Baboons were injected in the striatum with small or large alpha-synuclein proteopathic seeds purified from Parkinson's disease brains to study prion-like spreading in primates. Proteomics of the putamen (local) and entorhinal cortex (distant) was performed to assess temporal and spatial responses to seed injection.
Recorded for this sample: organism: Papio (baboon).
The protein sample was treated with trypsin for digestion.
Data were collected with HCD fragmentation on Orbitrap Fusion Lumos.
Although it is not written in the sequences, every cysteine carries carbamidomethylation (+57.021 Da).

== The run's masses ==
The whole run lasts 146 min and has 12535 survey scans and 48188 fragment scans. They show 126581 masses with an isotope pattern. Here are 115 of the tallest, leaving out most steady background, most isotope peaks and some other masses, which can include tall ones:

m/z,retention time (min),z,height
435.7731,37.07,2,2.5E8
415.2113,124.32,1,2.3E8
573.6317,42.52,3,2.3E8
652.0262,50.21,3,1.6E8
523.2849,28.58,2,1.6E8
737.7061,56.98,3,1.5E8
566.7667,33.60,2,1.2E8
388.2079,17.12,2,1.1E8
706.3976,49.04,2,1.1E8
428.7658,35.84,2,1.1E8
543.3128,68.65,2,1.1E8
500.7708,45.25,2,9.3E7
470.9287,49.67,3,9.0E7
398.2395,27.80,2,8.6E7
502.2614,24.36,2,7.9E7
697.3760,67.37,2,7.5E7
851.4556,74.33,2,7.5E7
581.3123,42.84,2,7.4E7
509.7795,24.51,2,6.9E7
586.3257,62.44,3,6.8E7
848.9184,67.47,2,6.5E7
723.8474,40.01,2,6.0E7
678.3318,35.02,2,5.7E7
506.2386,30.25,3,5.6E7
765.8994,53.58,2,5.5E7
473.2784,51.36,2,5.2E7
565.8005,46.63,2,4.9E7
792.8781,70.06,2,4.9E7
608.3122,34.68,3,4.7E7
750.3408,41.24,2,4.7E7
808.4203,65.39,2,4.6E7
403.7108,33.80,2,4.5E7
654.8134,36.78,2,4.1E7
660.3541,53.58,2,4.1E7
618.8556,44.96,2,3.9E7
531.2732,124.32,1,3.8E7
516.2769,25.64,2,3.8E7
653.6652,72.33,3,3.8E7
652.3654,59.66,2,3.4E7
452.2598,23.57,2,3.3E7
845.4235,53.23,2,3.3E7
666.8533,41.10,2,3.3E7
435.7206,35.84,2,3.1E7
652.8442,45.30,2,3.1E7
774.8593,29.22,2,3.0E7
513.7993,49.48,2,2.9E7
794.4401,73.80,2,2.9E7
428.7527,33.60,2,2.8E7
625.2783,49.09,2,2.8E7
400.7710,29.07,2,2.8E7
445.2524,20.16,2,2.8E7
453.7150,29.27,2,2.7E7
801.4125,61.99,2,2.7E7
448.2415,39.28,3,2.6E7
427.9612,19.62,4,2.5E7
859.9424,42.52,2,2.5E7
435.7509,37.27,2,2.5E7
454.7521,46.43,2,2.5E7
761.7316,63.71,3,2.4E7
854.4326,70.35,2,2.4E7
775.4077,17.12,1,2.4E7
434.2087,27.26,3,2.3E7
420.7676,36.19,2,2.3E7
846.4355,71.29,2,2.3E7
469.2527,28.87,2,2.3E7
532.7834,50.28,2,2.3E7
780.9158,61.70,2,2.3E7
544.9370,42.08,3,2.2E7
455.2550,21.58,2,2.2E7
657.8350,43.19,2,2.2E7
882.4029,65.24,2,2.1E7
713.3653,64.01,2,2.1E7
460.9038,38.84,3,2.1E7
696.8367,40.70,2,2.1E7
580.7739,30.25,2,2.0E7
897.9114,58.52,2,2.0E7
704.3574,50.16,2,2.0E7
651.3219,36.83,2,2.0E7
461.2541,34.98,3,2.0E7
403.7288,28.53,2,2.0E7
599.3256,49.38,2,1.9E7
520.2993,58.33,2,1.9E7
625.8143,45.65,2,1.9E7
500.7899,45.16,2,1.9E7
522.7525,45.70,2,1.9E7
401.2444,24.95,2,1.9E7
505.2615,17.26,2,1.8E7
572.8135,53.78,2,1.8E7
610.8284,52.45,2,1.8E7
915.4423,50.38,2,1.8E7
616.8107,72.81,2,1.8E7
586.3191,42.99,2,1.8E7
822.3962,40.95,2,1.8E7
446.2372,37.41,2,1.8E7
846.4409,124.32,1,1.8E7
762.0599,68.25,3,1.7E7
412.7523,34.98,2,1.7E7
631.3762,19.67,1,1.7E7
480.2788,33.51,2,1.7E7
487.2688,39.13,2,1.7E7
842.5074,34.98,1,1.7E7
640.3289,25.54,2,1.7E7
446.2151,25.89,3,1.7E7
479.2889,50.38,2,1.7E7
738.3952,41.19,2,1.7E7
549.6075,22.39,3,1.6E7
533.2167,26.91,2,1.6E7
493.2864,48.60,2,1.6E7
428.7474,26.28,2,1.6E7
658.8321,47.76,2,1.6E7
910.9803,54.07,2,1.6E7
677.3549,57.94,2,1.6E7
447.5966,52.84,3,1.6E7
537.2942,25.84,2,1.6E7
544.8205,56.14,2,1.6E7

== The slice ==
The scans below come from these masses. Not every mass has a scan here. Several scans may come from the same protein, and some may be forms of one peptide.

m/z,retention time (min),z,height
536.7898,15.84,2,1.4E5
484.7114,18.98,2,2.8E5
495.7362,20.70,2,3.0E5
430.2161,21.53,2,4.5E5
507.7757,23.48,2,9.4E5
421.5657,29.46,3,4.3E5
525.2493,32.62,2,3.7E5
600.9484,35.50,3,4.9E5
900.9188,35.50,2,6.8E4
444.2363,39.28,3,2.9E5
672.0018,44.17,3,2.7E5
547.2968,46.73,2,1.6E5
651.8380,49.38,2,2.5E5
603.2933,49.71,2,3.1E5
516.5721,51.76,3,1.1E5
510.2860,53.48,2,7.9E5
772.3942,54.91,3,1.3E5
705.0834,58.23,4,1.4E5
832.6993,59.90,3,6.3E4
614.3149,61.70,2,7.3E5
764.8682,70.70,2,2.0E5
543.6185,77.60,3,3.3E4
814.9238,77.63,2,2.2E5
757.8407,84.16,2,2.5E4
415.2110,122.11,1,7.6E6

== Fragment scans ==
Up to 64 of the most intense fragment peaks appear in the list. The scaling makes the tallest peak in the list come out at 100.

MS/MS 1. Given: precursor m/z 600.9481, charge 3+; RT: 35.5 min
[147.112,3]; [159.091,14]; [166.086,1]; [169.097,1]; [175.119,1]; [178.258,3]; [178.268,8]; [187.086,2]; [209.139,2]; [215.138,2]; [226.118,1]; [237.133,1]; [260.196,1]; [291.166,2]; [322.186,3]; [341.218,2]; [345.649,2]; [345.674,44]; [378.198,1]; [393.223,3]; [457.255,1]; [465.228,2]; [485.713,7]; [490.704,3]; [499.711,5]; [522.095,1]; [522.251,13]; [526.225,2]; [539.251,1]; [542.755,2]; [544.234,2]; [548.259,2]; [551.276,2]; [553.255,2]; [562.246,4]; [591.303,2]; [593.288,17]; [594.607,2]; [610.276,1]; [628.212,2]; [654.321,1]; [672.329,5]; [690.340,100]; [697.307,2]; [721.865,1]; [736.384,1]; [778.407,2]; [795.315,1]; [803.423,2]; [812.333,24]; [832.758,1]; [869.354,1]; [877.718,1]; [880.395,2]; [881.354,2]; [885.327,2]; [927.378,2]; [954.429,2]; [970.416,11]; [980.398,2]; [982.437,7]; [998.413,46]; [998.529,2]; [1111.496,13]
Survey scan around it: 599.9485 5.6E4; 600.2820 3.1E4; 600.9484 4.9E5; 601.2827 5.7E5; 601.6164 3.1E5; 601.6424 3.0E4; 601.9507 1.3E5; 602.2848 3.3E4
Peptide call: LAHACGSDWIPAGSSGSK [very high, 99%]
From: Neurochondrin (NCDN, A0A096N7C1, Papio anubis)
Peak labels: [(147.11, "y1 +K"), (291.17, "y3 +GS"), (378.20, "y4 +S"), (465.23, "y5 +S"), (522.25, "y6 +G"), (593.29, "y7 +A"), (690.34, "y8 +P"), (345.67, "y8(2+)"), (803.42, "y9 +I"), (322.19, "b3 +LAH"), (393.22, "b4 +A"), (553.26, "b5 +C"), (610.28, "b6 +G"), (697.31, "b7 +S"), (812.33, "b8 +D"), (998.41, "b9 +W"), (499.71, "b9(2+)"), (1111.50, "b10 +I"), (672.33, "y8-H2O"), (980.40, "b9-H2O"), (490.70, "b9-H2O(2+)"), (970.42, "a9"), (169.10, "int. PA"), (226.12, "int. PAG"), (159.09, "imm(W)")]

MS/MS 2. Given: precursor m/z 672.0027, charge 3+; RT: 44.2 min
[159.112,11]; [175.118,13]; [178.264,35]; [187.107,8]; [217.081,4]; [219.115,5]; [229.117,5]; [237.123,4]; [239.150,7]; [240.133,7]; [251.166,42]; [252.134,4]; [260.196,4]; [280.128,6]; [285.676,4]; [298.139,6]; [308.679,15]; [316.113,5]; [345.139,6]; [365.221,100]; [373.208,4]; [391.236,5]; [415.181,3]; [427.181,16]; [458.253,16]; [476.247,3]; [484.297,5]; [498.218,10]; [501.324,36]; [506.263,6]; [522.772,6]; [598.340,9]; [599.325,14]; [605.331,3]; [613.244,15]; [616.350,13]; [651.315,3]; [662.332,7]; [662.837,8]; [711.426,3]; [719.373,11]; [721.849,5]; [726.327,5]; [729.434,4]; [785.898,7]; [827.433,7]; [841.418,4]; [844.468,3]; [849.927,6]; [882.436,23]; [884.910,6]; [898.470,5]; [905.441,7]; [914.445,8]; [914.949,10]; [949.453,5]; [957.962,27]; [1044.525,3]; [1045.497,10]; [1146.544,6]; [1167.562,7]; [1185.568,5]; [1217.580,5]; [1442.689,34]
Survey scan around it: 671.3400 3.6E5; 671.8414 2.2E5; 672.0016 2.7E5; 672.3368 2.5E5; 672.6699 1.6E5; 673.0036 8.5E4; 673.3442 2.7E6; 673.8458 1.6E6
Peptide call: VSEQKPQATYYNVDMLK [very high, 99%]
From: SH3-containing GRB2-like protein 3-interacting protein 1 (SGIP1, A0A096N715, Papio anubis)
Peak labels: [(260.20, "y2 +LK"), (391.24, "y3 +M"), (506.26, "y4 +D"), (605.33, "y5 +V"), (719.37, "y6 +N"), (882.44, "y7 +Y"), (1045.50, "y8 +Y"), (1146.54, "y9 +T"), (1217.58, "y10 +A"), (1442.69, "y12 +PQ"), (721.85, "y12(2+)"), (785.90, "y13(2+) +K"), (849.93, "y14(2+) +Q"), (914.45, "y15(2+) +E"), (957.96, "y16(2+) +S"), (187.11, "b2 +VS"), (841.42, "y14-NH3(2+)"), (905.44, "y15-H2O(2+)"), (949.45, "y16-NH3(2+)"), (298.14, "b3-H2O"), (427.18, "b4-NH3"), (476.25, "b9-H2O(2+)"), (159.11, "a2"), (345.14, "int. SEQ"), (914.95, "y15(2+) iso1")]

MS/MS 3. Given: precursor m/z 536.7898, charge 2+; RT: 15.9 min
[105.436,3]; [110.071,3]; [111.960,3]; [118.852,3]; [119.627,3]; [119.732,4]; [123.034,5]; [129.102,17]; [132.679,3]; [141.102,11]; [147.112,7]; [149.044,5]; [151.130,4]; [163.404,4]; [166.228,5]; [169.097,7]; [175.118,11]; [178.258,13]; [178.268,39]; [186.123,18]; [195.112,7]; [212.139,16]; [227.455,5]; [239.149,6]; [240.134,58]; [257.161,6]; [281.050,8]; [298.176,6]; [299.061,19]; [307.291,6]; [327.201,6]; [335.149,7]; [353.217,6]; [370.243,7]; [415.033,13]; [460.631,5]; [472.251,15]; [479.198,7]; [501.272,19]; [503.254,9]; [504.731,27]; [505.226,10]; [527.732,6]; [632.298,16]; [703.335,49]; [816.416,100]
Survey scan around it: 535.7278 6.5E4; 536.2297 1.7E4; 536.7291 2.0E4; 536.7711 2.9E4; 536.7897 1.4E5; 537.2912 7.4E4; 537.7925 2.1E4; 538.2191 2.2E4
Peptide call: KQLQEEAAR [high, 90%]
From: Leucine zipper tumor suppressor family member 3 (LZTS3, A0A8I5R676, Papio anubis)
Peak labels: [(175.12, "y1 +R"), (703.34, "y6"), (816.42, "y7 +L"), (257.16, "b2 +KQ"), (370.24, "b3 +L"), (239.15, "b2-H2O"), (240.13, "b2-NH3"), (353.22, "b3-NH3")]

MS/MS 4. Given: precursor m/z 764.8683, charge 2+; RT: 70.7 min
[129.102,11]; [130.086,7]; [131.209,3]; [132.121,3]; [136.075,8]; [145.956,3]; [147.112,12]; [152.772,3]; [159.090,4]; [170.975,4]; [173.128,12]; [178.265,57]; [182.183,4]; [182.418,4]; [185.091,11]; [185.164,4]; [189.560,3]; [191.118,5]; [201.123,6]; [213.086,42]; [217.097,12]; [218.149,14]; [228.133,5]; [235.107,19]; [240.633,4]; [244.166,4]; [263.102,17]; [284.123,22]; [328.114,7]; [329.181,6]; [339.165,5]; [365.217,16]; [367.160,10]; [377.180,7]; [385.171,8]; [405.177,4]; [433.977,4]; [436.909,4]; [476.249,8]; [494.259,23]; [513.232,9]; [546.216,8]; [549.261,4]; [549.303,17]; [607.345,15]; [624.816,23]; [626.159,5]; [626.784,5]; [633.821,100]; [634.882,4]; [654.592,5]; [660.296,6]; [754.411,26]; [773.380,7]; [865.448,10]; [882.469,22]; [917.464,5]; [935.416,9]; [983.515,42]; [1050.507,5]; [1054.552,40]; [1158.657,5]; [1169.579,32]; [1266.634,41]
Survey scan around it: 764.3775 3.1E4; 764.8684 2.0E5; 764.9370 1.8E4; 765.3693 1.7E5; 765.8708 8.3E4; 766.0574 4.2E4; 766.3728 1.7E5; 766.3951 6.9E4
Peptide call: FDPDATQFIEFAK [very high, 99%]
From: Sodium channel protein (SCN2A, A0A096MV77, Papio anubis)
Peak labels: [(147.11, "y1 +K"), (218.15, "y2 +A"), (365.22, "y3 +F"), (494.26, "y4 +E"), (607.35, "y5 +I"), (754.41, "y6 +F"), (882.47, "y7 +Q"), (983.52, "y8 +T"), (1054.55, "y9 +A"), (1169.58, "y10 +D"), (1266.63, "y11 +P"), (633.82, "y11(2+)"), (263.10, "b2 +FD"), (546.22, "b5 +PDA"), (129.10, "y1-H2O"), (130.09, "y1-NH3"), (201.12, "y2-NH3"), (476.25, "y4-H2O"), (865.45, "y7-NH3"), (624.82, "y11-H2O(2+)"), (235.11, "a2"), (185.09, "int. DP-CO"), (213.09, "int. DP"), (284.12, "int. PDA"), (328.11, "int. DPD"), (377.18, "int. TQF"), (385.17, "int. PDAT"), (513.23, "int. PDATQ"), (660.30, "int. PDATQF")]

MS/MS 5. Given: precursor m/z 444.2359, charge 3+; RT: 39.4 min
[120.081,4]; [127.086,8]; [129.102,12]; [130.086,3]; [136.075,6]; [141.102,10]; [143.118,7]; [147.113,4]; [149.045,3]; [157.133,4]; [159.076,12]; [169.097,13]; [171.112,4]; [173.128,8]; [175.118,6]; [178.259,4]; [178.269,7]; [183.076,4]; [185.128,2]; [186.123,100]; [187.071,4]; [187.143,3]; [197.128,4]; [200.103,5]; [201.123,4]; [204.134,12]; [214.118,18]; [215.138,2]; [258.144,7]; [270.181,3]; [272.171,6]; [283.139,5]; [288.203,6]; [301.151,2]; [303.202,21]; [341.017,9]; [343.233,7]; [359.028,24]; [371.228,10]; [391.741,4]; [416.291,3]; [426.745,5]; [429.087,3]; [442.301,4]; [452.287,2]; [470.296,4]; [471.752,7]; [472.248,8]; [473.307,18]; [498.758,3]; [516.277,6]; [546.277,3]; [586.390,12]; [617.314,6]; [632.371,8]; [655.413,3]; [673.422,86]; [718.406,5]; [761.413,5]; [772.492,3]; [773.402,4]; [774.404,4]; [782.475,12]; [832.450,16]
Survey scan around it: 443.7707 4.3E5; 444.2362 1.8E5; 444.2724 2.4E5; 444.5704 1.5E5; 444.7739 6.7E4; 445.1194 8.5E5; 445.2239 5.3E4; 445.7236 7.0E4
Peptide call: DAIAQAETDLKR [high, 90%]
From: Calcium uniporter protein (MCU, A0A096P4Q7, Papio anubis)
Peak labels: [(175.12, "y1 +R"), (632.37, "y5"), (761.41, "y6 +E"), (832.45, "y7 +A"), (516.28, "y9(2+) +AQ"), (187.07, "b2 +DA"), (471.75, "y8-H2O(2+)"), (472.25, "y8-NH3(2+)"), (159.08, "a2")]

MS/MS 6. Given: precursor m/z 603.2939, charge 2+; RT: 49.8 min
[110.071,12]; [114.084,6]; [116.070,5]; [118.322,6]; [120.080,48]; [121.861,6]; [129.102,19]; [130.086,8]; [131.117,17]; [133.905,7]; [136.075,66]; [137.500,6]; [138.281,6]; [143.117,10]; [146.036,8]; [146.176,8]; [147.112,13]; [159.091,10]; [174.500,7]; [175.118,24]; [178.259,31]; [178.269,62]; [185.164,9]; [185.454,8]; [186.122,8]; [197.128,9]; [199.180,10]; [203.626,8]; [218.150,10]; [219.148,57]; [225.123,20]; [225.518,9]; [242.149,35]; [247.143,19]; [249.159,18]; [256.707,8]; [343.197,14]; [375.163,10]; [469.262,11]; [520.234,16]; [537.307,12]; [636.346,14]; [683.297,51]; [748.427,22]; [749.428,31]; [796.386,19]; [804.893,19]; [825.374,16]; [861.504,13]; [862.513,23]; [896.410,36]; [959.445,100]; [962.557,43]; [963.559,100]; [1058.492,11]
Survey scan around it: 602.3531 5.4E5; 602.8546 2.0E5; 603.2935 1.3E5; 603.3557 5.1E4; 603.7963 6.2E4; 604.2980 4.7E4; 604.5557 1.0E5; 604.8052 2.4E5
Peptide call: FVYLYDTER [very high, 99%]
From: Glutamate receptor (GRIA3, A0A2I3LKW6, Papio anubis)
Peak labels: [(175.12, "y1 +R"), (520.23, "y4 +DTE"), (683.30, "y5 +Y"), (796.39, "y6 +L"), (959.45, "y7 +Y"), (247.14, "b2 +FV"), (219.15, "a2"), (120.08, "imm(F)"), (136.08, "imm(Y)")]

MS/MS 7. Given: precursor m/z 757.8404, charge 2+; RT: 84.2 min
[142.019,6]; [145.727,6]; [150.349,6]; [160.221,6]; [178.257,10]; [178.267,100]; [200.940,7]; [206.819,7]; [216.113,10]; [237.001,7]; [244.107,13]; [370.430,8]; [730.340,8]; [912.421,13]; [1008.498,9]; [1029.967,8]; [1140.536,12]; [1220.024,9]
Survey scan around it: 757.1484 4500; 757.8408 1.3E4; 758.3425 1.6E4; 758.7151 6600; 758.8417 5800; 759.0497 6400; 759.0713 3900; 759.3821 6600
Peptide call: GWMDIMYAAVDSR [high, 90%]
From: Sodium channel protein (SCN2A, A0A096MV77, Papio anubis)
Peak labels: [(912.42, "y8"), (1140.54, "y10 +DI"), (244.11, "b2 +GW"), (1008.50, "y9-NH3"), (216.11, "a2")]

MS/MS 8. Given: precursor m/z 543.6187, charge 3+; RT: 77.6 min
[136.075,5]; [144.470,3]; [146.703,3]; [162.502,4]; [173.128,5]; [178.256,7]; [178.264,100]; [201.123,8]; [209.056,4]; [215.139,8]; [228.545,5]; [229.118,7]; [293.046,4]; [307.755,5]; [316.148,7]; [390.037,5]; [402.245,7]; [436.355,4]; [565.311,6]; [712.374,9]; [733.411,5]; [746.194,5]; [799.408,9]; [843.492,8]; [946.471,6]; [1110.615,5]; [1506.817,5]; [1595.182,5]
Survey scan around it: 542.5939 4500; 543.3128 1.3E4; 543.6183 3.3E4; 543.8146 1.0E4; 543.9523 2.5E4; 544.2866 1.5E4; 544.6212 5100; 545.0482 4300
Peptide call: LVDQNIFSFYLNR [high, 90%]
From: Cathepsin D (CTSD, A9L947, Papio anubis)
Peak labels: [(402.25, "y3 +LNR"), (565.31, "y4 +Y"), (712.37, "y5 +F"), (799.41, "y6 +S"), (946.47, "y7 +F"), (136.08, "imm(Y)")]

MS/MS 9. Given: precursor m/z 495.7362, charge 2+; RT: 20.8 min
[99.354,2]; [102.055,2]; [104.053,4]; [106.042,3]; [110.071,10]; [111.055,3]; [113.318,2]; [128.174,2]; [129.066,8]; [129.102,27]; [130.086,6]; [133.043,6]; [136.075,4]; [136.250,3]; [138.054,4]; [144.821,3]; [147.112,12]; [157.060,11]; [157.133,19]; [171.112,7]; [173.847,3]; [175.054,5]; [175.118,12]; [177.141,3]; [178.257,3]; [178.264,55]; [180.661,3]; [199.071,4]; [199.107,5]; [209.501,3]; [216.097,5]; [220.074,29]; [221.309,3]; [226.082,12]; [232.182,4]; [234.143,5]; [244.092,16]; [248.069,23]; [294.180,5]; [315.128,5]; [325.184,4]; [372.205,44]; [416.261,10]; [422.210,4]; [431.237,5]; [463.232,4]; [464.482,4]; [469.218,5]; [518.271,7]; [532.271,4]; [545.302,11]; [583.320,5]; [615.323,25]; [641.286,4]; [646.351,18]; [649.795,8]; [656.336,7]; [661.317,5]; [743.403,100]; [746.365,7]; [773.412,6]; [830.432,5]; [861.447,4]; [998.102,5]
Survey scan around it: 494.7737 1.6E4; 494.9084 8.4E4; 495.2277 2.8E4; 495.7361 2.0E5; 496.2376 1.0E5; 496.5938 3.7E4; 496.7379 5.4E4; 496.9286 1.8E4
Peptide call: CSPTEAAVR [very high, 99%]
From: Hyaluronan and proteoglycan link protein 1 (HAPLN1, A0A096N6E3, Papio anubis)
Peak labels: [(175.12, "y1 +R"), (416.26, "y4 +AAV"), (545.30, "y5 +E"), (646.35, "y6 +T"), (743.40, "y7 +P"), (372.21, "y7(2+)"), (830.43, "y8 +S"), (248.07, "b2 +CS"), (133.04, "a1"), (220.07, "a2"), (171.11, "int. AV"), (199.11, "int. PT"), (102.06, "imm(E)")]

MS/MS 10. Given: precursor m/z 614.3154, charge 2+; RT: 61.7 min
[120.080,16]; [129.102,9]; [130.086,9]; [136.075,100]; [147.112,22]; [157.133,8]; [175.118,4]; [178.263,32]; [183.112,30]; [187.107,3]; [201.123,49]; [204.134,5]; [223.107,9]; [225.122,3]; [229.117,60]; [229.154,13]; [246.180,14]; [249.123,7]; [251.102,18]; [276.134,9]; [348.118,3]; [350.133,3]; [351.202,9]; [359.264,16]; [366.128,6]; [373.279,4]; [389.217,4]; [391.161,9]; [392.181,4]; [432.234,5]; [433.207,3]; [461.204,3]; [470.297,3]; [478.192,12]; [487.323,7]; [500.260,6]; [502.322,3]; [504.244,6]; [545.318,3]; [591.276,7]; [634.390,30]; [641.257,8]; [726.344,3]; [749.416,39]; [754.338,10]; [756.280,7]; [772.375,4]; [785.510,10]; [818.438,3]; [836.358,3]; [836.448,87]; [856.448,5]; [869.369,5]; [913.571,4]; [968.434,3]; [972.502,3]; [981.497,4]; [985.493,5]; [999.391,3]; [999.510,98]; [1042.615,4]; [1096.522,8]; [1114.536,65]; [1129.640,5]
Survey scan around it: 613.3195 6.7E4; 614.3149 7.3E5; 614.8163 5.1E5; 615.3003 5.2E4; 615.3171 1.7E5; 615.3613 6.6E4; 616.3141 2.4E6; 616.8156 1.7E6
Peptide call: LDYSDFQIVK [very high, 99%]
From: Acylphosphatase (A0A096NS49, Papio anubis)
Peak labels: [(147.11, "y1 +K"), (246.18, "y2 +V"), (359.26, "y3 +I"), (487.32, "y4 +Q"), (634.39, "y5 +F"), (749.42, "y6 +D"), (836.45, "y7 +S"), (999.51, "y8 +Y"), (500.26, "y8(2+)"), (1114.54, "y9 +D"), (229.12, "b2 +LD"), (392.18, "b3 +Y"), (869.37, "b7"), (129.10, "y1-H2O"), (130.09, "y1-NH3"), (229.15, "y2-NH3"), (470.30, "y4-NH3"), (818.44, "y7-H2O"), (981.50, "y8-H2O"), (1096.52, "y9-H2O"), (461.20, "b4-H2O"), (201.12, "a2"), (223.11, "int. YS-CO"), (251.10, "int. YS"), (276.13, "int. FQ"), (348.12, "int. DYS-H2O"), (350.13, "int. SDF"), (366.13, "int. DYS"), (389.22, "int. FQI"), (391.16, "int. DFQ"), (478.19, "int. SDFQ"), (504.24, "int. DFQI"), (120.08, "imm(F)"), (136.08, "imm(Y)")]

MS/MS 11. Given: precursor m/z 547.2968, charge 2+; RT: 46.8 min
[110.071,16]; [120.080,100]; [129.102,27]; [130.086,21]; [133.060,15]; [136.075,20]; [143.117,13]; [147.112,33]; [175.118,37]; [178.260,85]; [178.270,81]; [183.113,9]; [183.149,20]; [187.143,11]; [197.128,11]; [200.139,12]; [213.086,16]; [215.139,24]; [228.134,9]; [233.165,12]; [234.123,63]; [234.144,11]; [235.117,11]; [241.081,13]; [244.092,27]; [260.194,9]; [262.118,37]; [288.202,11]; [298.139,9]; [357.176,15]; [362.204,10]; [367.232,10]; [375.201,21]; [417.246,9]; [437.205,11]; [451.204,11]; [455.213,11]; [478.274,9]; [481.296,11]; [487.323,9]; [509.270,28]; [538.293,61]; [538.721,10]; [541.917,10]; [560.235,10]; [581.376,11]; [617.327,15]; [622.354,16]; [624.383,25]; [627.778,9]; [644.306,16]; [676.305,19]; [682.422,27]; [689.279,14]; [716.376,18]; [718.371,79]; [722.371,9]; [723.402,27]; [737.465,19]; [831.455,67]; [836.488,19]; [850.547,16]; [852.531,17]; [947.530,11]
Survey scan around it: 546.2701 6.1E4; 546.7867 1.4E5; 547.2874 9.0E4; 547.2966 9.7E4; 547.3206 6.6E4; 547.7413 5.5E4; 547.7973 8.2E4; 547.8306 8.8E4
Peptide call: QELTLFQSK [very high, 99%]
From: Talin 2 (A0A096NM98, Papio anubis)
Peak labels: [(147.11, "y1 +K"), (234.14, "y2 +S"), (362.20, "y3 +Q"), (509.27, "y4 +F"), (622.35, "y5 +L"), (723.40, "y6 +T"), (836.49, "y7 +L"), (129.10, "y1-H2O"), (130.09, "y1-NH3"), (241.08, "b2-NH3"), (455.21, "b4-NH3"), (538.29, "p-H2O(2+)"), (120.08, "imm(F)")]
Likely interfering peptide: NFITAEELR (2+, m/z 546.79): y1 175.12, b2 262.12, y2 288.20, b3 375.20, y3 417.25, y5 617.33, y6 718.37, y7 831.46

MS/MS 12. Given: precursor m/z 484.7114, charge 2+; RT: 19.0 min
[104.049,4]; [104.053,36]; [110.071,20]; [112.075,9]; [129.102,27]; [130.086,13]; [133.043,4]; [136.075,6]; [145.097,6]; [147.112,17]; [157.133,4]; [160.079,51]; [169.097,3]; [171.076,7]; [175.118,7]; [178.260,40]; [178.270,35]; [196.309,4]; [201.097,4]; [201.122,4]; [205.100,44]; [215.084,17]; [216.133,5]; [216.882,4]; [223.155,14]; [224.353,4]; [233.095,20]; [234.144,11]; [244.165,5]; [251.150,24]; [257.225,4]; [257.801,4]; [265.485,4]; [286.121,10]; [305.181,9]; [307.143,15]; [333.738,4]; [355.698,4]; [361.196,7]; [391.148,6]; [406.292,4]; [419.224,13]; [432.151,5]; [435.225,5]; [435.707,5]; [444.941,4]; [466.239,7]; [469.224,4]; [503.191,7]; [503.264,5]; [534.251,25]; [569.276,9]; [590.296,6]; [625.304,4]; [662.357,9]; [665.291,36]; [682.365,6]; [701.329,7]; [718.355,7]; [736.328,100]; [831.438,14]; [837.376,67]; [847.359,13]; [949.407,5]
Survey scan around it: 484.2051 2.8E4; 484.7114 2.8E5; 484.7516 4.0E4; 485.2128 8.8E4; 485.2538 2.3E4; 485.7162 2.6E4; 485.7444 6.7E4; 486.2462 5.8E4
Peptide call: MTAMDNASK [very high, 99%]
From: ATP synthase subunit gamma (ATP5F1C, A0A8I5NVF5, Papio anubis)
Peak labels: [(147.11, "y1 +K"), (234.14, "y2 +S"), (305.18, "y3 +A"), (419.22, "y4 +N"), (534.25, "y5 +D"), (665.29, "y6 +M"), (736.33, "y7 +A"), (837.38, "y8 +T"), (233.10, "b2 +MT"), (129.10, "y1-H2O"), (130.09, "y1-NH3"), (216.13, "y2-H2O"), (215.08, "b2-H2O"), (286.12, "b3-H2O"), (205.10, "a2"), (432.15, "int. AMDN"), (104.05, "imm(M)")]
Likely interfering peptide: HLQSPVCK (2+, m/z 484.75): b2 251.15, y2 307.14, b4 466.24, y4 503.26, y5 590.30, b6 662.36, y6 718.36, y7 831.44

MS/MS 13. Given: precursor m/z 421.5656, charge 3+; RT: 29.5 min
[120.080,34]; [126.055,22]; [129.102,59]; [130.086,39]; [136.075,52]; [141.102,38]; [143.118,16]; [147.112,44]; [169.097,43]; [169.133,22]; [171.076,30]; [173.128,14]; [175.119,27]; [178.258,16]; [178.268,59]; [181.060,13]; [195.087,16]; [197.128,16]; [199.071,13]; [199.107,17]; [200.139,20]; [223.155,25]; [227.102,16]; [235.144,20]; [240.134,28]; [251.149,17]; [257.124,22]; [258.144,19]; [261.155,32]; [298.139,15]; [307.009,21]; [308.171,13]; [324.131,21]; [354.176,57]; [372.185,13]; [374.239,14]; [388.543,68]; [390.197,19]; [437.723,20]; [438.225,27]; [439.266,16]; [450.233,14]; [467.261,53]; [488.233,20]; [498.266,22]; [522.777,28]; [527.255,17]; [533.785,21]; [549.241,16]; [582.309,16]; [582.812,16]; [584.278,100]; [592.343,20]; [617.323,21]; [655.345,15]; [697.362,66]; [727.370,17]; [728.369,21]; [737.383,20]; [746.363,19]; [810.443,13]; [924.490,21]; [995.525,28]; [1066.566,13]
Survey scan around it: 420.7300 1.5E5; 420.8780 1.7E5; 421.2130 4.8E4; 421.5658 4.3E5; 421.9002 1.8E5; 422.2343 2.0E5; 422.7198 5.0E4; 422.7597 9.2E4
Peptide call: VPAANILGHENK [very high, 99%]
From: Isovaleryl-CoA dehydrogenase, mitochondrial (IVD, A0A096NTG2, Papio anubis)
Peak labels: [(147.11, "y1 +K"), (261.16, "y2 +N"), (390.20, "y3 +E"), (527.26, "y4 +H"), (584.28, "y5 +G"), (697.36, "y6 +L"), (810.44, "y7 +I"), (924.49, "y8 +N"), (995.53, "y9 +A"), (498.27, "y9(2+)"), (1066.57, "y10 +A"), (533.79, "y10(2+)"), (582.31, "y11(2+) +P"), (388.54, "y11(3+)"), (197.13, "b2 +VP"), (129.10, "y1-H2O"), (130.09, "y1-NH3"), (372.19, "y3-H2O"), (169.13, "a2"), (240.13, "int. PAA"), (257.12, "int. AAN"), (308.17, "int. LGH"), (324.13, "int. GHE"), (354.18, "int. PAAN"), (467.26, "int. PAANI"), (582.81, "y11(2+) iso1")]

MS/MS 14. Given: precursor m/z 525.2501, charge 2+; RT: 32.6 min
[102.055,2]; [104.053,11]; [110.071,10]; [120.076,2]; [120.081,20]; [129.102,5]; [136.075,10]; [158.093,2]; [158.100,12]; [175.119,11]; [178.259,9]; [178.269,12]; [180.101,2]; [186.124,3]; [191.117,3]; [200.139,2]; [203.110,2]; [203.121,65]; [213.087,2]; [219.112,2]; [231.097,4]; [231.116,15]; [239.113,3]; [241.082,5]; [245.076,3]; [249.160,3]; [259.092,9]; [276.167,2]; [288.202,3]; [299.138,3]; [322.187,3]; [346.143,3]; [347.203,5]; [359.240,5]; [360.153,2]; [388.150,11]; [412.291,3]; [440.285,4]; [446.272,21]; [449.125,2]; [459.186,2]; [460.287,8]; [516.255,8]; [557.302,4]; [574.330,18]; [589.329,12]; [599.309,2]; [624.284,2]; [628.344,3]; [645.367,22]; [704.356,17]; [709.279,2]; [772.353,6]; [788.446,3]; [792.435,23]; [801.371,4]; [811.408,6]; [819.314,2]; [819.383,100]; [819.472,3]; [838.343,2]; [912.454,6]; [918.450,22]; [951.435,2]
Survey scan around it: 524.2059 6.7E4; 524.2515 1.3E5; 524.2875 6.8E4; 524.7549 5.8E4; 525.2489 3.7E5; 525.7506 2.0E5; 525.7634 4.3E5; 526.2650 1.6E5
Peptide call: MVDDELATR [very high, 99%]
From: Dihydrolipoamide acetyltransferase component of pyruvate dehydrogenase complex (PDHX, A0A096MMB9, Papio anubis)
Peak labels: [(175.12, "y1 +R"), (276.17, "y2 +T"), (347.20, "y3 +A"), (460.29, "y4 +L"), (589.33, "y5 +E"), (704.36, "y6 +D"), (819.38, "y7 +D"), (918.45, "y8 +V"), (231.12, "b2 +MV"), (346.14, "b3 +D"), (158.09, "y1-NH3"), (801.37, "y7-H2O"), (203.12, "a2"), (245.08, "int. DE"), (102.06, "imm(E)"), (104.05, "imm(M)")]

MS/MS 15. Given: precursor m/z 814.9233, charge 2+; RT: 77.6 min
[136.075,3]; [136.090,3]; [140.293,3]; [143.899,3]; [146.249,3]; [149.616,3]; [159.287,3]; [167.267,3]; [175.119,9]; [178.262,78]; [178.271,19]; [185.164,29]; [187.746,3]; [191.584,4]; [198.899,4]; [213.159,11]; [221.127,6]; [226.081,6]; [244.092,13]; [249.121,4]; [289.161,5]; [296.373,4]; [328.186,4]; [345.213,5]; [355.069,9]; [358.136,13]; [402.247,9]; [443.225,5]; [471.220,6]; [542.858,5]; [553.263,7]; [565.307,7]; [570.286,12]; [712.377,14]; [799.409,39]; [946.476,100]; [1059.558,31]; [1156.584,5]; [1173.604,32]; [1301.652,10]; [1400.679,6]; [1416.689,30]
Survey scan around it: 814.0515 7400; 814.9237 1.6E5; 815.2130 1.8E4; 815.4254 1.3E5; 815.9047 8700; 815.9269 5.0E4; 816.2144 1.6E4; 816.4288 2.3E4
Same neutral mass as scan 8, in a different charge state and at about the same time. Recurring here: scan 8's y3, y4, y5, y6 and y7.
Peptide call: LVDQNIFSFYLNR [very high, 99%]
From: Cathepsin D (CTSD, A9L947, Papio anubis)
Peak labels: [(175.12, "y1 +R"), (289.16, "y2 +N"), (402.25, "y3 +L"), (565.31, "y4 +Y"), (712.38, "y5 +F"), (799.41, "y6 +S"), (946.48, "y7 +F"), (1059.56, "y8 +I"), (1173.60, "y9 +N"), (1301.65, "y10 +Q"), (1416.69, "y11 +D"), (213.16, "b2 +LV"), (328.19, "b3 +D"), (570.29, "b5 +QN"), (1156.58, "y9-NH3"), (553.26, "b5-NH3"), (185.16, "a2"), (244.09, "int. DQ"), (358.14, "int. DQN"), (471.22, "int. DQNI"), (136.08, "imm(Y)")]

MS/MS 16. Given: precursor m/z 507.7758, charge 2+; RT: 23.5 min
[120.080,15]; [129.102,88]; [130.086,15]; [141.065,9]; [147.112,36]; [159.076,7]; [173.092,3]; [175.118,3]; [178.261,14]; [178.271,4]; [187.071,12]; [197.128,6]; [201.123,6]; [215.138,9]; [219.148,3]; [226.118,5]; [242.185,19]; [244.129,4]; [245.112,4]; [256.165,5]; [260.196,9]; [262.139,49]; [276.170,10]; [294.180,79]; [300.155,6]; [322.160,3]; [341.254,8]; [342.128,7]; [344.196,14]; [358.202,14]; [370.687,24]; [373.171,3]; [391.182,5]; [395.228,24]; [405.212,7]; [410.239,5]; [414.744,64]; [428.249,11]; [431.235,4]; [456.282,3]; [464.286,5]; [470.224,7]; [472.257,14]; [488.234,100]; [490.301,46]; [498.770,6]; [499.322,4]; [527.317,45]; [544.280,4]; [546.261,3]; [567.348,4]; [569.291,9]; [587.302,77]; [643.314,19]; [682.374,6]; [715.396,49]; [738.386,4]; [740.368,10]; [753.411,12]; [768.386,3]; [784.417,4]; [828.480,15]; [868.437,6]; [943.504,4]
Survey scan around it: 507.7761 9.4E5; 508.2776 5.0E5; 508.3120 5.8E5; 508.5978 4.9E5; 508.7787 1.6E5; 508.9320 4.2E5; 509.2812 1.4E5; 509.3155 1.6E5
Peptide call: ADIKVPEDK [very high, 99%]
From: ATP synthase subunit gamma (ATP5F1C, A0A8I5NVF5, Papio anubis)
Peak labels: [(147.11, "y1 +K"), (262.14, "y2 +D"), (391.18, "y3 +E"), (488.23, "y4 +P"), (587.30, "y5 +V"), (715.40, "y6 +K"), (358.20, "y6(2+)"), (828.48, "y7 +I"), (414.74, "y7(2+)"), (943.50, "y8 +D"), (472.26, "y8(2+)"), (187.07, "b2 +AD"), (300.16, "b3 +I"), (428.25, "b4 +K"), (527.32, "b5 +V"), (753.41, "b7 +PE"), (868.44, "b8 +D"), (129.10, "y1-H2O"), (130.09, "y1-NH3"), (244.13, "y2-H2O"), (245.11, "y2-NH3"), (373.17, "y3-H2O"), (470.22, "y4-H2O"), (569.29, "y5-H2O"), (410.24, "b4-H2O"), (159.08, "a2"), (499.32, "a5"), (498.77, "p-H2O(2+)"), (197.13, "int. VP"), (242.19, "int. IK"), (341.25, "int. IKV"), (342.13, "int. PED"), (456.28, "int. DIKV")]

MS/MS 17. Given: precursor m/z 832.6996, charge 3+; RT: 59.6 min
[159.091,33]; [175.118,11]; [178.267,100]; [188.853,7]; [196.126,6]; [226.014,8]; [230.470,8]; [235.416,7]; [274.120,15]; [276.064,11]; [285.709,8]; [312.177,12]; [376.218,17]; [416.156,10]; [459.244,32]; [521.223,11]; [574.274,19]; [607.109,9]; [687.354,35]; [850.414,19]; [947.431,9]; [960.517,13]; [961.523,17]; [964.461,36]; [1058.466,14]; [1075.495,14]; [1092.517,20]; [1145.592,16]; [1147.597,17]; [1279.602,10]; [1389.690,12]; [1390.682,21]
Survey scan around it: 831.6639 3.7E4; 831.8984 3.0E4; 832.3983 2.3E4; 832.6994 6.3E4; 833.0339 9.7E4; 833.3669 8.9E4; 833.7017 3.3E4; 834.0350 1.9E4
Peptide call: FPNQNQTNNCWQNYLDFHR [very high, 99%]
From: Cytochrome c oxidase subunit (COX6B1, A0A2I3N420, Papio anubis)
Peak labels: [(175.12, "y1 +R"), (312.18, "y2 +H"), (459.24, "y3 +F"), (574.27, "y4 +D"), (687.35, "y5 +L"), (850.41, "y6 +Y"), (964.46, "y7 +N"), (1092.52, "y8 +Q"), (1058.47, "b9"), (947.43, "y7-NH3"), (1075.50, "y8-NH3"), (159.09, "imm(W)")]

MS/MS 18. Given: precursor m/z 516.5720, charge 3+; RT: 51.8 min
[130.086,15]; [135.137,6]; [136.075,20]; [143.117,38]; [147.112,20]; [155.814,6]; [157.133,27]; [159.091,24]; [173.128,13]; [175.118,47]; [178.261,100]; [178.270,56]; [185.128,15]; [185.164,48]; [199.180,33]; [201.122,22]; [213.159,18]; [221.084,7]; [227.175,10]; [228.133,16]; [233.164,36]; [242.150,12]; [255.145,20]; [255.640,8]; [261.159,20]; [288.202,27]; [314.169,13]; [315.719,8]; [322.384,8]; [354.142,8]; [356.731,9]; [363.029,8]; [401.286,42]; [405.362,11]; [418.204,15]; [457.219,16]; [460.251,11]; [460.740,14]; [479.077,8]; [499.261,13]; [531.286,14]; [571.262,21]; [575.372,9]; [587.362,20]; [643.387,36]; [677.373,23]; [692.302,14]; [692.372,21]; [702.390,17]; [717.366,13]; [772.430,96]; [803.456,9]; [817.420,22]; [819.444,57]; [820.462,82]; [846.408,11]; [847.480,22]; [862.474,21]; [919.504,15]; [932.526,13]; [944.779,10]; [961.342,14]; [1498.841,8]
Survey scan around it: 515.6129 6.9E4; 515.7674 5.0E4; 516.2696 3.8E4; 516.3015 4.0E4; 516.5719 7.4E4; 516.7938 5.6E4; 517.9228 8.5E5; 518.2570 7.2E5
Peptide call: HYGVNCDDWLLR [very high, 99%]
From: Synaptojanin-1 (SYNJ1, A0A2I3MT38, Papio anubis)
Peak labels: [(175.12, "y1 +R"), (288.20, "y2 +L"), (401.29, "y3 +L"), (587.36, "y4 +W"), (702.39, "y5 +D"), (817.42, "y6 +D"), (457.22, "b4"), (571.26, "b5 +N"), (961.34, "b8 +CDD"), (136.08, "imm(Y)"), (159.09, "imm(W)")]

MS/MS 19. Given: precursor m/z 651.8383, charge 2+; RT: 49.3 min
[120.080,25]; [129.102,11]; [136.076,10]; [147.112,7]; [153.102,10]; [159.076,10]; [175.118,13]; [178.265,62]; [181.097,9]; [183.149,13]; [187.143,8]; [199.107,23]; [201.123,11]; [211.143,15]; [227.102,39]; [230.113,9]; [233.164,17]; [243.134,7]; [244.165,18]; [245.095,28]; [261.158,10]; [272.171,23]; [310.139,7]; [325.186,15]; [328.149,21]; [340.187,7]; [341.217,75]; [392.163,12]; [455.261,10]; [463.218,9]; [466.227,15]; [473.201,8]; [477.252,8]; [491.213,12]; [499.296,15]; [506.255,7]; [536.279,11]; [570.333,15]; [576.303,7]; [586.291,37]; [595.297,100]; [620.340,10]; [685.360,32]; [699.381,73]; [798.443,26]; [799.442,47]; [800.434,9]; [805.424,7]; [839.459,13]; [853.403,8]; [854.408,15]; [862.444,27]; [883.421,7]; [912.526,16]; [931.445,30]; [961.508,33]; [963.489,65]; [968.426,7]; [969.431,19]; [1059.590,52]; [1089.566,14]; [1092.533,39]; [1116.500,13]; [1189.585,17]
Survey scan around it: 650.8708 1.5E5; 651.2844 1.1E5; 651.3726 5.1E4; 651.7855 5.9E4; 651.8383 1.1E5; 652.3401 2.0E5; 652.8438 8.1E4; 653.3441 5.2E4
Peptide call: IPETYPFNPPK [very high, 99%]
From: Ubiquitin-conjugating enzyme E2 K (UBE2K, A0A096N3L7, Papio anubis)
Peak labels: [(147.11, "y1 +K"), (244.17, "y2 +P"), (341.22, "y3 +P"), (455.26, "y4 +N"), (699.38, "y6 +PF"), (862.44, "y7 +Y"), (963.49, "y8 +T"), (1092.53, "y9 +E"), (1189.59, "y10 +P"), (595.30, "y10(2+)"), (211.14, "b2 +IP"), (340.19, "b3 +E"), (129.10, "y1-H2O"), (586.29, "b5-H2O"), (183.15, "a2"), (310.14, "int. PET-H2O"), (328.15, "int. PET"), (491.21, "int. PETY"), (120.08, "imm(F)"), (136.08, "imm(Y)")]
Likely interfering peptide: ITQYLDAGGIPR (2+, m/z 652.35): y1 175.12, y2 272.17, y5 499.30, y6 570.33, y7 685.36, y8 798.44, y9 961.51, y10 1089.57

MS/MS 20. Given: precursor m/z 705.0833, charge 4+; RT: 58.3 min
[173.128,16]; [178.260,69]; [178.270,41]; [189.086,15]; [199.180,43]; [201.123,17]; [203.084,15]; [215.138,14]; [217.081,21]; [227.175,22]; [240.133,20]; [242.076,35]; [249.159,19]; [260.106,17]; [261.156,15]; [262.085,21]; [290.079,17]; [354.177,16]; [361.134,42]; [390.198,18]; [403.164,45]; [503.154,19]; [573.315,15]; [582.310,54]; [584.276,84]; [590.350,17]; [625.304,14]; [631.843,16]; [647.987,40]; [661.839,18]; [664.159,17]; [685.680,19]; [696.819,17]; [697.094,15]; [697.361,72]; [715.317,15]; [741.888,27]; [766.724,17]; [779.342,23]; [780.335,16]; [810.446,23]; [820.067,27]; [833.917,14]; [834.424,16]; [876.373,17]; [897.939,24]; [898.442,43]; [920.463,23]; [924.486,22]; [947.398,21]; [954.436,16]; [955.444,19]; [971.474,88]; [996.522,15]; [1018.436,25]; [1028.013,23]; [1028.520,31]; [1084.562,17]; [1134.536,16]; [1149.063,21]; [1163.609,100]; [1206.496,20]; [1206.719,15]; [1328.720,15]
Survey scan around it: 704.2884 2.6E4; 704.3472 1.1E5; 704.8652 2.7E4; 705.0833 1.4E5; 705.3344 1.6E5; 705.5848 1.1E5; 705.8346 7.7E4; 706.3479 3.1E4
Against scan 13, the neutral mass is about 1554.63 Da heavier. The peaks in common include that scan's y2, y3, y5, y6, y7, y8 and y11(2+).
Peptide call: GSDTCELIFEDCKVPAANILGHENK [very high, 99%]
From: Isovaleryl-CoA dehydrogenase, mitochondrial (IVD, A0A096NTG2, Papio anubis)
Peak labels: [(261.16, "y2 +NK"), (390.20, "y3 +E"), (584.28, "y5 +GH"), (697.36, "y6 +L"), (810.45, "y7 +I"), (924.49, "y8 +N"), (1163.61, "y11 +PAA"), (582.31, "y11(2+)"), (631.84, "y12(2+) +V"), (897.94, "y16(2+)"), (971.47, "y17(2+) +F"), (647.99, "y17(3+)"), (1028.01, "y18(2+) +I"), (685.68, "y18(3+)"), (1084.56, "y19(2+) +L"), (361.13, "b4"), (876.37, "b8"), (242.08, "b3-H2O"), (503.15, "b5-H2O"), (189.09, "int. DT-CO"), (199.18, "int. LI-CO"), (217.08, "int. DT"), (227.18, "int. LI"), (240.13, "int. PAA"), (262.09, "int. TC"), (290.08, "int. CE"), (354.18, "int. PAAN"), (403.16, "int. CEL"), (898.44, "y16(2+) iso1"), (1028.52, "y18(2+) iso1")]

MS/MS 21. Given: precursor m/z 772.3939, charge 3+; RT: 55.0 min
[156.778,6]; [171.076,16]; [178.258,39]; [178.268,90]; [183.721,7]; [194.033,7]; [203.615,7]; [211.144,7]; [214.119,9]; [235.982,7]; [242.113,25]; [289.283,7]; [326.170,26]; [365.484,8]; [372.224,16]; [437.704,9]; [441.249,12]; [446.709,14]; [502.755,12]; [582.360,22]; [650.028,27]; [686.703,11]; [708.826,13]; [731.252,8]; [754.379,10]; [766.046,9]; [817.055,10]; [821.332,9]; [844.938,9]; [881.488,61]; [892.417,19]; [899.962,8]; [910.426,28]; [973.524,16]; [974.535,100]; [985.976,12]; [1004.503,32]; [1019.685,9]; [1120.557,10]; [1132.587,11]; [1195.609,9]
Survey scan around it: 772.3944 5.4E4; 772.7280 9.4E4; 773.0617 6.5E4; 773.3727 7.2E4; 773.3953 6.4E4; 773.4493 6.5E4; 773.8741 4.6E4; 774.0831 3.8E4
Peptide call: TPGPPSAQSSPIDAQPAMPLPQK [low, 60%]
From: Synaptojanin-1 (SYNJ1, A0A2I3MT38, Papio anubis), if the peptide is right
Peak labels: [(372.22, "y3 +PQK"), (582.36, "y5 +PL"), (881.49, "y8 +PAM"), (441.25, "y8(2+)"), (1195.61, "y11 +DAQ"), (910.43, "b10"), (1120.56, "b12 +PI"), (892.42, "b10-H2O"), (326.17, "int. PID")]

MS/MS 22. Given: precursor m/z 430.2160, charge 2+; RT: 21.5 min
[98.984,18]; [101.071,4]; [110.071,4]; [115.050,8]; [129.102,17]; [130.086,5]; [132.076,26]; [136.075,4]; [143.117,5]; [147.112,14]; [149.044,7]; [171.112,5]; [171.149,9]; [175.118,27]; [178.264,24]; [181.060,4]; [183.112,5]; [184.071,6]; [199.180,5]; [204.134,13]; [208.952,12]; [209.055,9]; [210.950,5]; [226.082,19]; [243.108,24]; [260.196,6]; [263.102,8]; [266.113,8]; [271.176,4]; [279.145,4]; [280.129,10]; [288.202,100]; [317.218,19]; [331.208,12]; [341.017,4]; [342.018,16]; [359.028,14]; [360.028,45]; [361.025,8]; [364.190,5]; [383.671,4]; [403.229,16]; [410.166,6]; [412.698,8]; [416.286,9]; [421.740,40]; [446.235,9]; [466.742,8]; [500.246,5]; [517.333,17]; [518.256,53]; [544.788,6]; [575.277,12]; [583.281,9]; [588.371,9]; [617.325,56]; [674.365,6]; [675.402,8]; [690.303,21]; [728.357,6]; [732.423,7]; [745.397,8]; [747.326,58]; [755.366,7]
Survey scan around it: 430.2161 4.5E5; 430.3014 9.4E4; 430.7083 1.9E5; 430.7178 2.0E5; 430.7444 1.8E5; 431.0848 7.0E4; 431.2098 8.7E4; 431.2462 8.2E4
Peptide call: NQVDDIR [very high, 99%]
From: Auxilin (DNAJC6, A0A2I3LYB6, Papio anubis)
Peak labels: [(175.12, "y1 +R"), (288.20, "y2 +I"), (403.23, "y3 +D"), (518.26, "y4 +D"), (617.33, "y5 +V"), (243.11, "b2 +NQ"), (271.18, "y2-NH3"), (500.25, "y4-H2O"), (728.36, "y6-NH3"), (364.19, "y6-H2O(2+)"), (226.08, "b2-NH3"), (101.07, "imm(Q)")]
Likely interfering peptide: QGSATVGLK (2+, m/z 430.74): y1 147.11, y2 260.20, y3 317.22, y4 416.29, y5 517.33, y6 588.37, y7 675.40, y8 732.42

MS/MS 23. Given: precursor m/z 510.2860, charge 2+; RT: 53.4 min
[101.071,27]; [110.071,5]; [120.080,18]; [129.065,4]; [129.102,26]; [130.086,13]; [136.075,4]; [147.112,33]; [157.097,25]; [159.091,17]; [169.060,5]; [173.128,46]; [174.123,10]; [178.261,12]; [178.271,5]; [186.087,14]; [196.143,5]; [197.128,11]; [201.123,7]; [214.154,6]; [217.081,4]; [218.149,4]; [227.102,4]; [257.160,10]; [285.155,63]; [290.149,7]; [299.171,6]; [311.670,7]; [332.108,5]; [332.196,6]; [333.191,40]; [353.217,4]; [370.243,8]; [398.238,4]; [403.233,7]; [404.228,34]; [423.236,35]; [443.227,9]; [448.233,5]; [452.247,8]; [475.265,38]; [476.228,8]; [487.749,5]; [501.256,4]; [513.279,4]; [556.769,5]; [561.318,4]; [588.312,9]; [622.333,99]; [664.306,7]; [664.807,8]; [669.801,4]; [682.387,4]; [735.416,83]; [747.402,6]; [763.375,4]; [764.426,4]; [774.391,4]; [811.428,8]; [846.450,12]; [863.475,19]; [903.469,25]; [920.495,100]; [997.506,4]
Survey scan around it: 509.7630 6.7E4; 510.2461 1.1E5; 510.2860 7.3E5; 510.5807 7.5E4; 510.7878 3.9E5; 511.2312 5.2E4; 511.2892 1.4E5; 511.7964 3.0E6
Peptide call: VGQIFAAWK [moderate, 70%]; VGQLFAAWK [very low, 30%]
I/L variants: identical fragment masses.
From: Hyaluronan and proteoglycan link protein 1 (HAPLN1, A0A096N6E3, Papio anubis)
Peak labels for the first candidate: [(147.11, "y1 +K"), (333.19, "y2 +W"), (404.23, "y3 +A"), (475.27, "y4 +A"), (622.33, "y5 +F"), (311.67, "y5(2+)"), (735.42, "y6 +I"), (863.48, "y7 +Q"), (920.50, "y8 +G"), (157.10, "b2 +VG"), (285.16, "b3 +Q"), (398.24, "b4 +I"), (130.09, "y1-NH3"), (846.45, "y7-NH3"), (903.47, "y8-NH3"), (129.10, "a2"), (257.16, "a3"), (370.24, "a4"), (186.09, "int. GQ"), (290.15, "int. FAA"), (299.17, "int. GQI"), (332.20, "int. IFA"), (403.23, "int. IFAA"), (476.23, "int. FAAW"), (101.07, "imm(Q)"), (120.08, "imm(F)"), (159.09, "imm(W)")]

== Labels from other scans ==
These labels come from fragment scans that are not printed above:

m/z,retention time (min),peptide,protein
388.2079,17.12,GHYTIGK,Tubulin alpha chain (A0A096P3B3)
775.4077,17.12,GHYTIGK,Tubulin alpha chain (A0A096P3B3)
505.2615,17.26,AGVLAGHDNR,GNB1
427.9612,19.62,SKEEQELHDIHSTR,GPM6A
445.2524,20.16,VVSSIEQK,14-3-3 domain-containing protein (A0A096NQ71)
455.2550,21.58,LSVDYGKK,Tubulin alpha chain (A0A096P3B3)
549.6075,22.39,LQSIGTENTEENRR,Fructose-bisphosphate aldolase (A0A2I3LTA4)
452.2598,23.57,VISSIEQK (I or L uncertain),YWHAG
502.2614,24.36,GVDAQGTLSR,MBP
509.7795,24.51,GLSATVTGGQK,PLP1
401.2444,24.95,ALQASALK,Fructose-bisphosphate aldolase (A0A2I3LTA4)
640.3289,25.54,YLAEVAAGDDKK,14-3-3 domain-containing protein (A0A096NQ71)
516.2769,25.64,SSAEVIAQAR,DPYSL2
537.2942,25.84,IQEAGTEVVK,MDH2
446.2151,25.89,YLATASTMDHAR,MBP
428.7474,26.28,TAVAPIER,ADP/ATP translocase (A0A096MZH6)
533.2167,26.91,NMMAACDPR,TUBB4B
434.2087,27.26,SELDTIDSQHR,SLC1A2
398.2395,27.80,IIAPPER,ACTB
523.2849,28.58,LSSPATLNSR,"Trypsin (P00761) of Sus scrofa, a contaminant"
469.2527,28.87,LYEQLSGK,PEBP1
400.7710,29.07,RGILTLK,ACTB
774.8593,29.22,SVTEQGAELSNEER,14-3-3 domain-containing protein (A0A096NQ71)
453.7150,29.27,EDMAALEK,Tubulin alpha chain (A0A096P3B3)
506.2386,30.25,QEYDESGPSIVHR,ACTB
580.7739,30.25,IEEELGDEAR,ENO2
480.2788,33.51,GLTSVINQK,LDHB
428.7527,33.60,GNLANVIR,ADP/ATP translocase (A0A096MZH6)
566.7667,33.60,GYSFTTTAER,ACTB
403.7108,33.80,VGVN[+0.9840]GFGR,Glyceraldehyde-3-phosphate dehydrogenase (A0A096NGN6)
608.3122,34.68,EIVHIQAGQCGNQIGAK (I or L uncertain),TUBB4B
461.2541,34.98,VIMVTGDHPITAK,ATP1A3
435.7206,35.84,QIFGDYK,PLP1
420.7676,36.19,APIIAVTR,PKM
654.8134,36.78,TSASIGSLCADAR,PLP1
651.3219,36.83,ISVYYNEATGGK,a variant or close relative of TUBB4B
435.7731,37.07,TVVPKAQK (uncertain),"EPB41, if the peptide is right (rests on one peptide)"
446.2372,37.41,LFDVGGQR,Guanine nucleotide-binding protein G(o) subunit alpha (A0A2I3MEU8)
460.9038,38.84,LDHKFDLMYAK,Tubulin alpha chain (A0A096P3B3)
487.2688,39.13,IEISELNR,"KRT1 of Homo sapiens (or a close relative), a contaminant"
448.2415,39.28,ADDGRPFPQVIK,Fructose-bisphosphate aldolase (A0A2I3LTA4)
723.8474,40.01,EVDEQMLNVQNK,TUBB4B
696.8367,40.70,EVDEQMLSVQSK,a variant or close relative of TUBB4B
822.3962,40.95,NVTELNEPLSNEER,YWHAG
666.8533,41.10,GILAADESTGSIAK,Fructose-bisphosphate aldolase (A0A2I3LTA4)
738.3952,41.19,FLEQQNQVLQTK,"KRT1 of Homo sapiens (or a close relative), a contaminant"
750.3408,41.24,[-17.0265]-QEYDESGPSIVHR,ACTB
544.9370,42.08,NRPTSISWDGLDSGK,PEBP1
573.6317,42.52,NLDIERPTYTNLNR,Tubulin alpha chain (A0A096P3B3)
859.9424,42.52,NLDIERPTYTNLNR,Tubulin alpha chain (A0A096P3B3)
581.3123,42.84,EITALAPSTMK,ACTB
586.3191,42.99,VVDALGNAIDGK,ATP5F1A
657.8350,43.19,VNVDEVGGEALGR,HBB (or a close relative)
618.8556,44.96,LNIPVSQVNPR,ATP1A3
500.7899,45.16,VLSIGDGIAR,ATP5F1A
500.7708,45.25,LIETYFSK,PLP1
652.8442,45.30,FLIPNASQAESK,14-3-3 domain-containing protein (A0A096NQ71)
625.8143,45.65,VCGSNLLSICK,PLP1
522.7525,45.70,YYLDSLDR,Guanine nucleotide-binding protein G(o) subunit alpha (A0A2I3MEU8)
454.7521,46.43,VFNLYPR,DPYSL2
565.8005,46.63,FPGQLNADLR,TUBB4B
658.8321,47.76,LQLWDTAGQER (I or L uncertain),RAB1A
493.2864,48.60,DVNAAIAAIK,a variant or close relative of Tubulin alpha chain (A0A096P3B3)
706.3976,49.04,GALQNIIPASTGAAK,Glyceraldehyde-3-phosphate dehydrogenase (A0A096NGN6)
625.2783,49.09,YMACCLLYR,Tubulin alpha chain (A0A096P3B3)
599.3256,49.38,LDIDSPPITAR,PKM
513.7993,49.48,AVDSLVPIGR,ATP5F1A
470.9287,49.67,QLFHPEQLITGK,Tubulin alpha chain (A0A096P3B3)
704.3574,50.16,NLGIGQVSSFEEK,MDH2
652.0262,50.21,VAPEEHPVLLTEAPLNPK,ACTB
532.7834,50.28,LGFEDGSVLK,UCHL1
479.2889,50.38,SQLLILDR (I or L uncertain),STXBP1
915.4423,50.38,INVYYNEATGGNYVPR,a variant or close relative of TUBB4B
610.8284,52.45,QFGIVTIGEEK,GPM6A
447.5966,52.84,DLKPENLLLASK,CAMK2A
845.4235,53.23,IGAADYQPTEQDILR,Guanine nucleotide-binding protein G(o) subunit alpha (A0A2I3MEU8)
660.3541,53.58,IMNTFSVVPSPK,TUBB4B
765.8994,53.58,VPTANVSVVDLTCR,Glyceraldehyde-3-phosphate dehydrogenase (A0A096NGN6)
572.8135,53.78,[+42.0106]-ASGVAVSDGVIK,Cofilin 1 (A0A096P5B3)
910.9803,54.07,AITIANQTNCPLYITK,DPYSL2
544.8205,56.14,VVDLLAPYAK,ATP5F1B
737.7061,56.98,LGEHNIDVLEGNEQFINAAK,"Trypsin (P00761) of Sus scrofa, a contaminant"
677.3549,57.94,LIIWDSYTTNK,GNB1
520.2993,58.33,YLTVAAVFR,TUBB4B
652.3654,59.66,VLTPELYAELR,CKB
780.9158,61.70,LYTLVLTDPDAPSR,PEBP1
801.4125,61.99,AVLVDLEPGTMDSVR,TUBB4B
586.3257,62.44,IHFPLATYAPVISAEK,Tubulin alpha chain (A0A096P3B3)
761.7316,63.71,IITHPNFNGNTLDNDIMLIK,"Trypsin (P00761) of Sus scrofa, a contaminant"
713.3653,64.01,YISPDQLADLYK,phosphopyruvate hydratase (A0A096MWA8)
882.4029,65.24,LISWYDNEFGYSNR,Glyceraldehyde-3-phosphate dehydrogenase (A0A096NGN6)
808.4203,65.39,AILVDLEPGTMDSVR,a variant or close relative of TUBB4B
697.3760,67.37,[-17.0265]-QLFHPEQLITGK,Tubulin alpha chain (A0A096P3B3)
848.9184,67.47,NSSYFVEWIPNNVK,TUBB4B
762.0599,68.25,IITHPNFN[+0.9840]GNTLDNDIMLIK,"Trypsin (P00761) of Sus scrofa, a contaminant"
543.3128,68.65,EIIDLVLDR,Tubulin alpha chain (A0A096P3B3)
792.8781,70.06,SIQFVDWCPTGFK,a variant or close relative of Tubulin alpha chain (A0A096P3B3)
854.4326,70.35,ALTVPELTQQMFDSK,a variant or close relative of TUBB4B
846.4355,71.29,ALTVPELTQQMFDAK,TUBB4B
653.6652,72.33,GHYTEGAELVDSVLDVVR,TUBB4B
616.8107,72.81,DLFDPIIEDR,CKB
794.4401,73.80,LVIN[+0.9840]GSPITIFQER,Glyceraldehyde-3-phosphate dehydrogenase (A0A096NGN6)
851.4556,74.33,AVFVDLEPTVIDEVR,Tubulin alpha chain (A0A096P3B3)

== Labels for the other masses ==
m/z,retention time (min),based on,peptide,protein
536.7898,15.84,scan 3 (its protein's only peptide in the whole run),KQLQEEAAR,LZTS3 (rests on one peptide)
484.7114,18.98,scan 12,MTAMDNASK,ATP5F1C
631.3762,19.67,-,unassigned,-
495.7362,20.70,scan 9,CSPTEAAVR,HAPLN1
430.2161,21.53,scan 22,NQVDDIR,DNAJC6
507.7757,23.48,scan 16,ADIKVPEDK,ATP5F1C
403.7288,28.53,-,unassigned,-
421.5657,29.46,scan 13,VPAANILGHENK,IVD
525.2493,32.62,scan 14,MVDDELATR,PDHX
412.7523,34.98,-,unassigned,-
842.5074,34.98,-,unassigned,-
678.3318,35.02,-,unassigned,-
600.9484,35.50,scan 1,LAHACGSDWIPAGSSGSK,NCDN
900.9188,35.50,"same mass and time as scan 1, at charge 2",LAHACGSDWIPAGSSGSK,NCDN
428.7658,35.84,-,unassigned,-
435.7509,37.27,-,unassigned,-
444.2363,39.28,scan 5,DAIAQAETDLKR,MCU
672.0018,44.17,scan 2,VSEQKPQATYYNVDMLK,SGIP1
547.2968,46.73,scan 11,QELTLFQSK,Talin 2 (A0A096NM98)
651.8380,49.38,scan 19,IPETYPFNPPK,UBE2K
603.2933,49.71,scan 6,FVYLYDTER,GRIA3
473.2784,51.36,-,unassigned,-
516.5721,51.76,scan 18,HYGVNCDDWLLR,SYNJ1
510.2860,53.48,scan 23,VGQIFAAWK (I or L uncertain),HAPLN1
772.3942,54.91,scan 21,TPGPPSAQSSPIDAQPAMPLPQK (uncertain),"SYNJ1, if the peptide is right"
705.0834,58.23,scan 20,GSDTCELIFEDCKVPAANILGHENK,IVD
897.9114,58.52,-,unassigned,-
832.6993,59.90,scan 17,FPNQNQTNNCWQNYLDFHR,COX6B1
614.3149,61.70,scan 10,LDYSDFQIVK,Acylphosphatase (A0A096NS49)
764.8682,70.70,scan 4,FDPDATQFIEFAK,SCN2A
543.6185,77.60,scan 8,LVDQNIFSFYLNR,CTSD
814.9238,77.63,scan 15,LVDQNIFSFYLNR,CTSD
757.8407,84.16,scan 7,GWMDIMYAAVDSR,SCN2A
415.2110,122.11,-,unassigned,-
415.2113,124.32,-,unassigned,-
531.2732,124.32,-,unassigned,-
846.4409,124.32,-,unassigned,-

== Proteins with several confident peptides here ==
- Scans 4 and 7: 2 peptides of Sodium channel protein (SCN2A, A0A096MV77, Papio anubis). These scans cover residues 1423-1435 and 1805-1817 of its 2005 residues.
- Scans 9 and 23: 2 peptides of Hyaluronan and proteoglycan link protein 1 (HAPLN1, A0A096N6E3, Papio anubis). These scans cover residues 289-297 and 325-333 of its 354 residues.
- Scans 12 and 16: 2 peptides of ATP synthase subunit gamma (ATP5F1C, A0A8I5NVF5, Papio anubis). These scans cover residues 91-99 and 265-273 of its 309 residues.
- Scans 13 and 20: 2 peptides of Isovaleryl-CoA dehydrogenase, mitochondrial (IVD, A0A096NTG2, Papio anubis). These scans cover residues 250-274 of its 426 residues.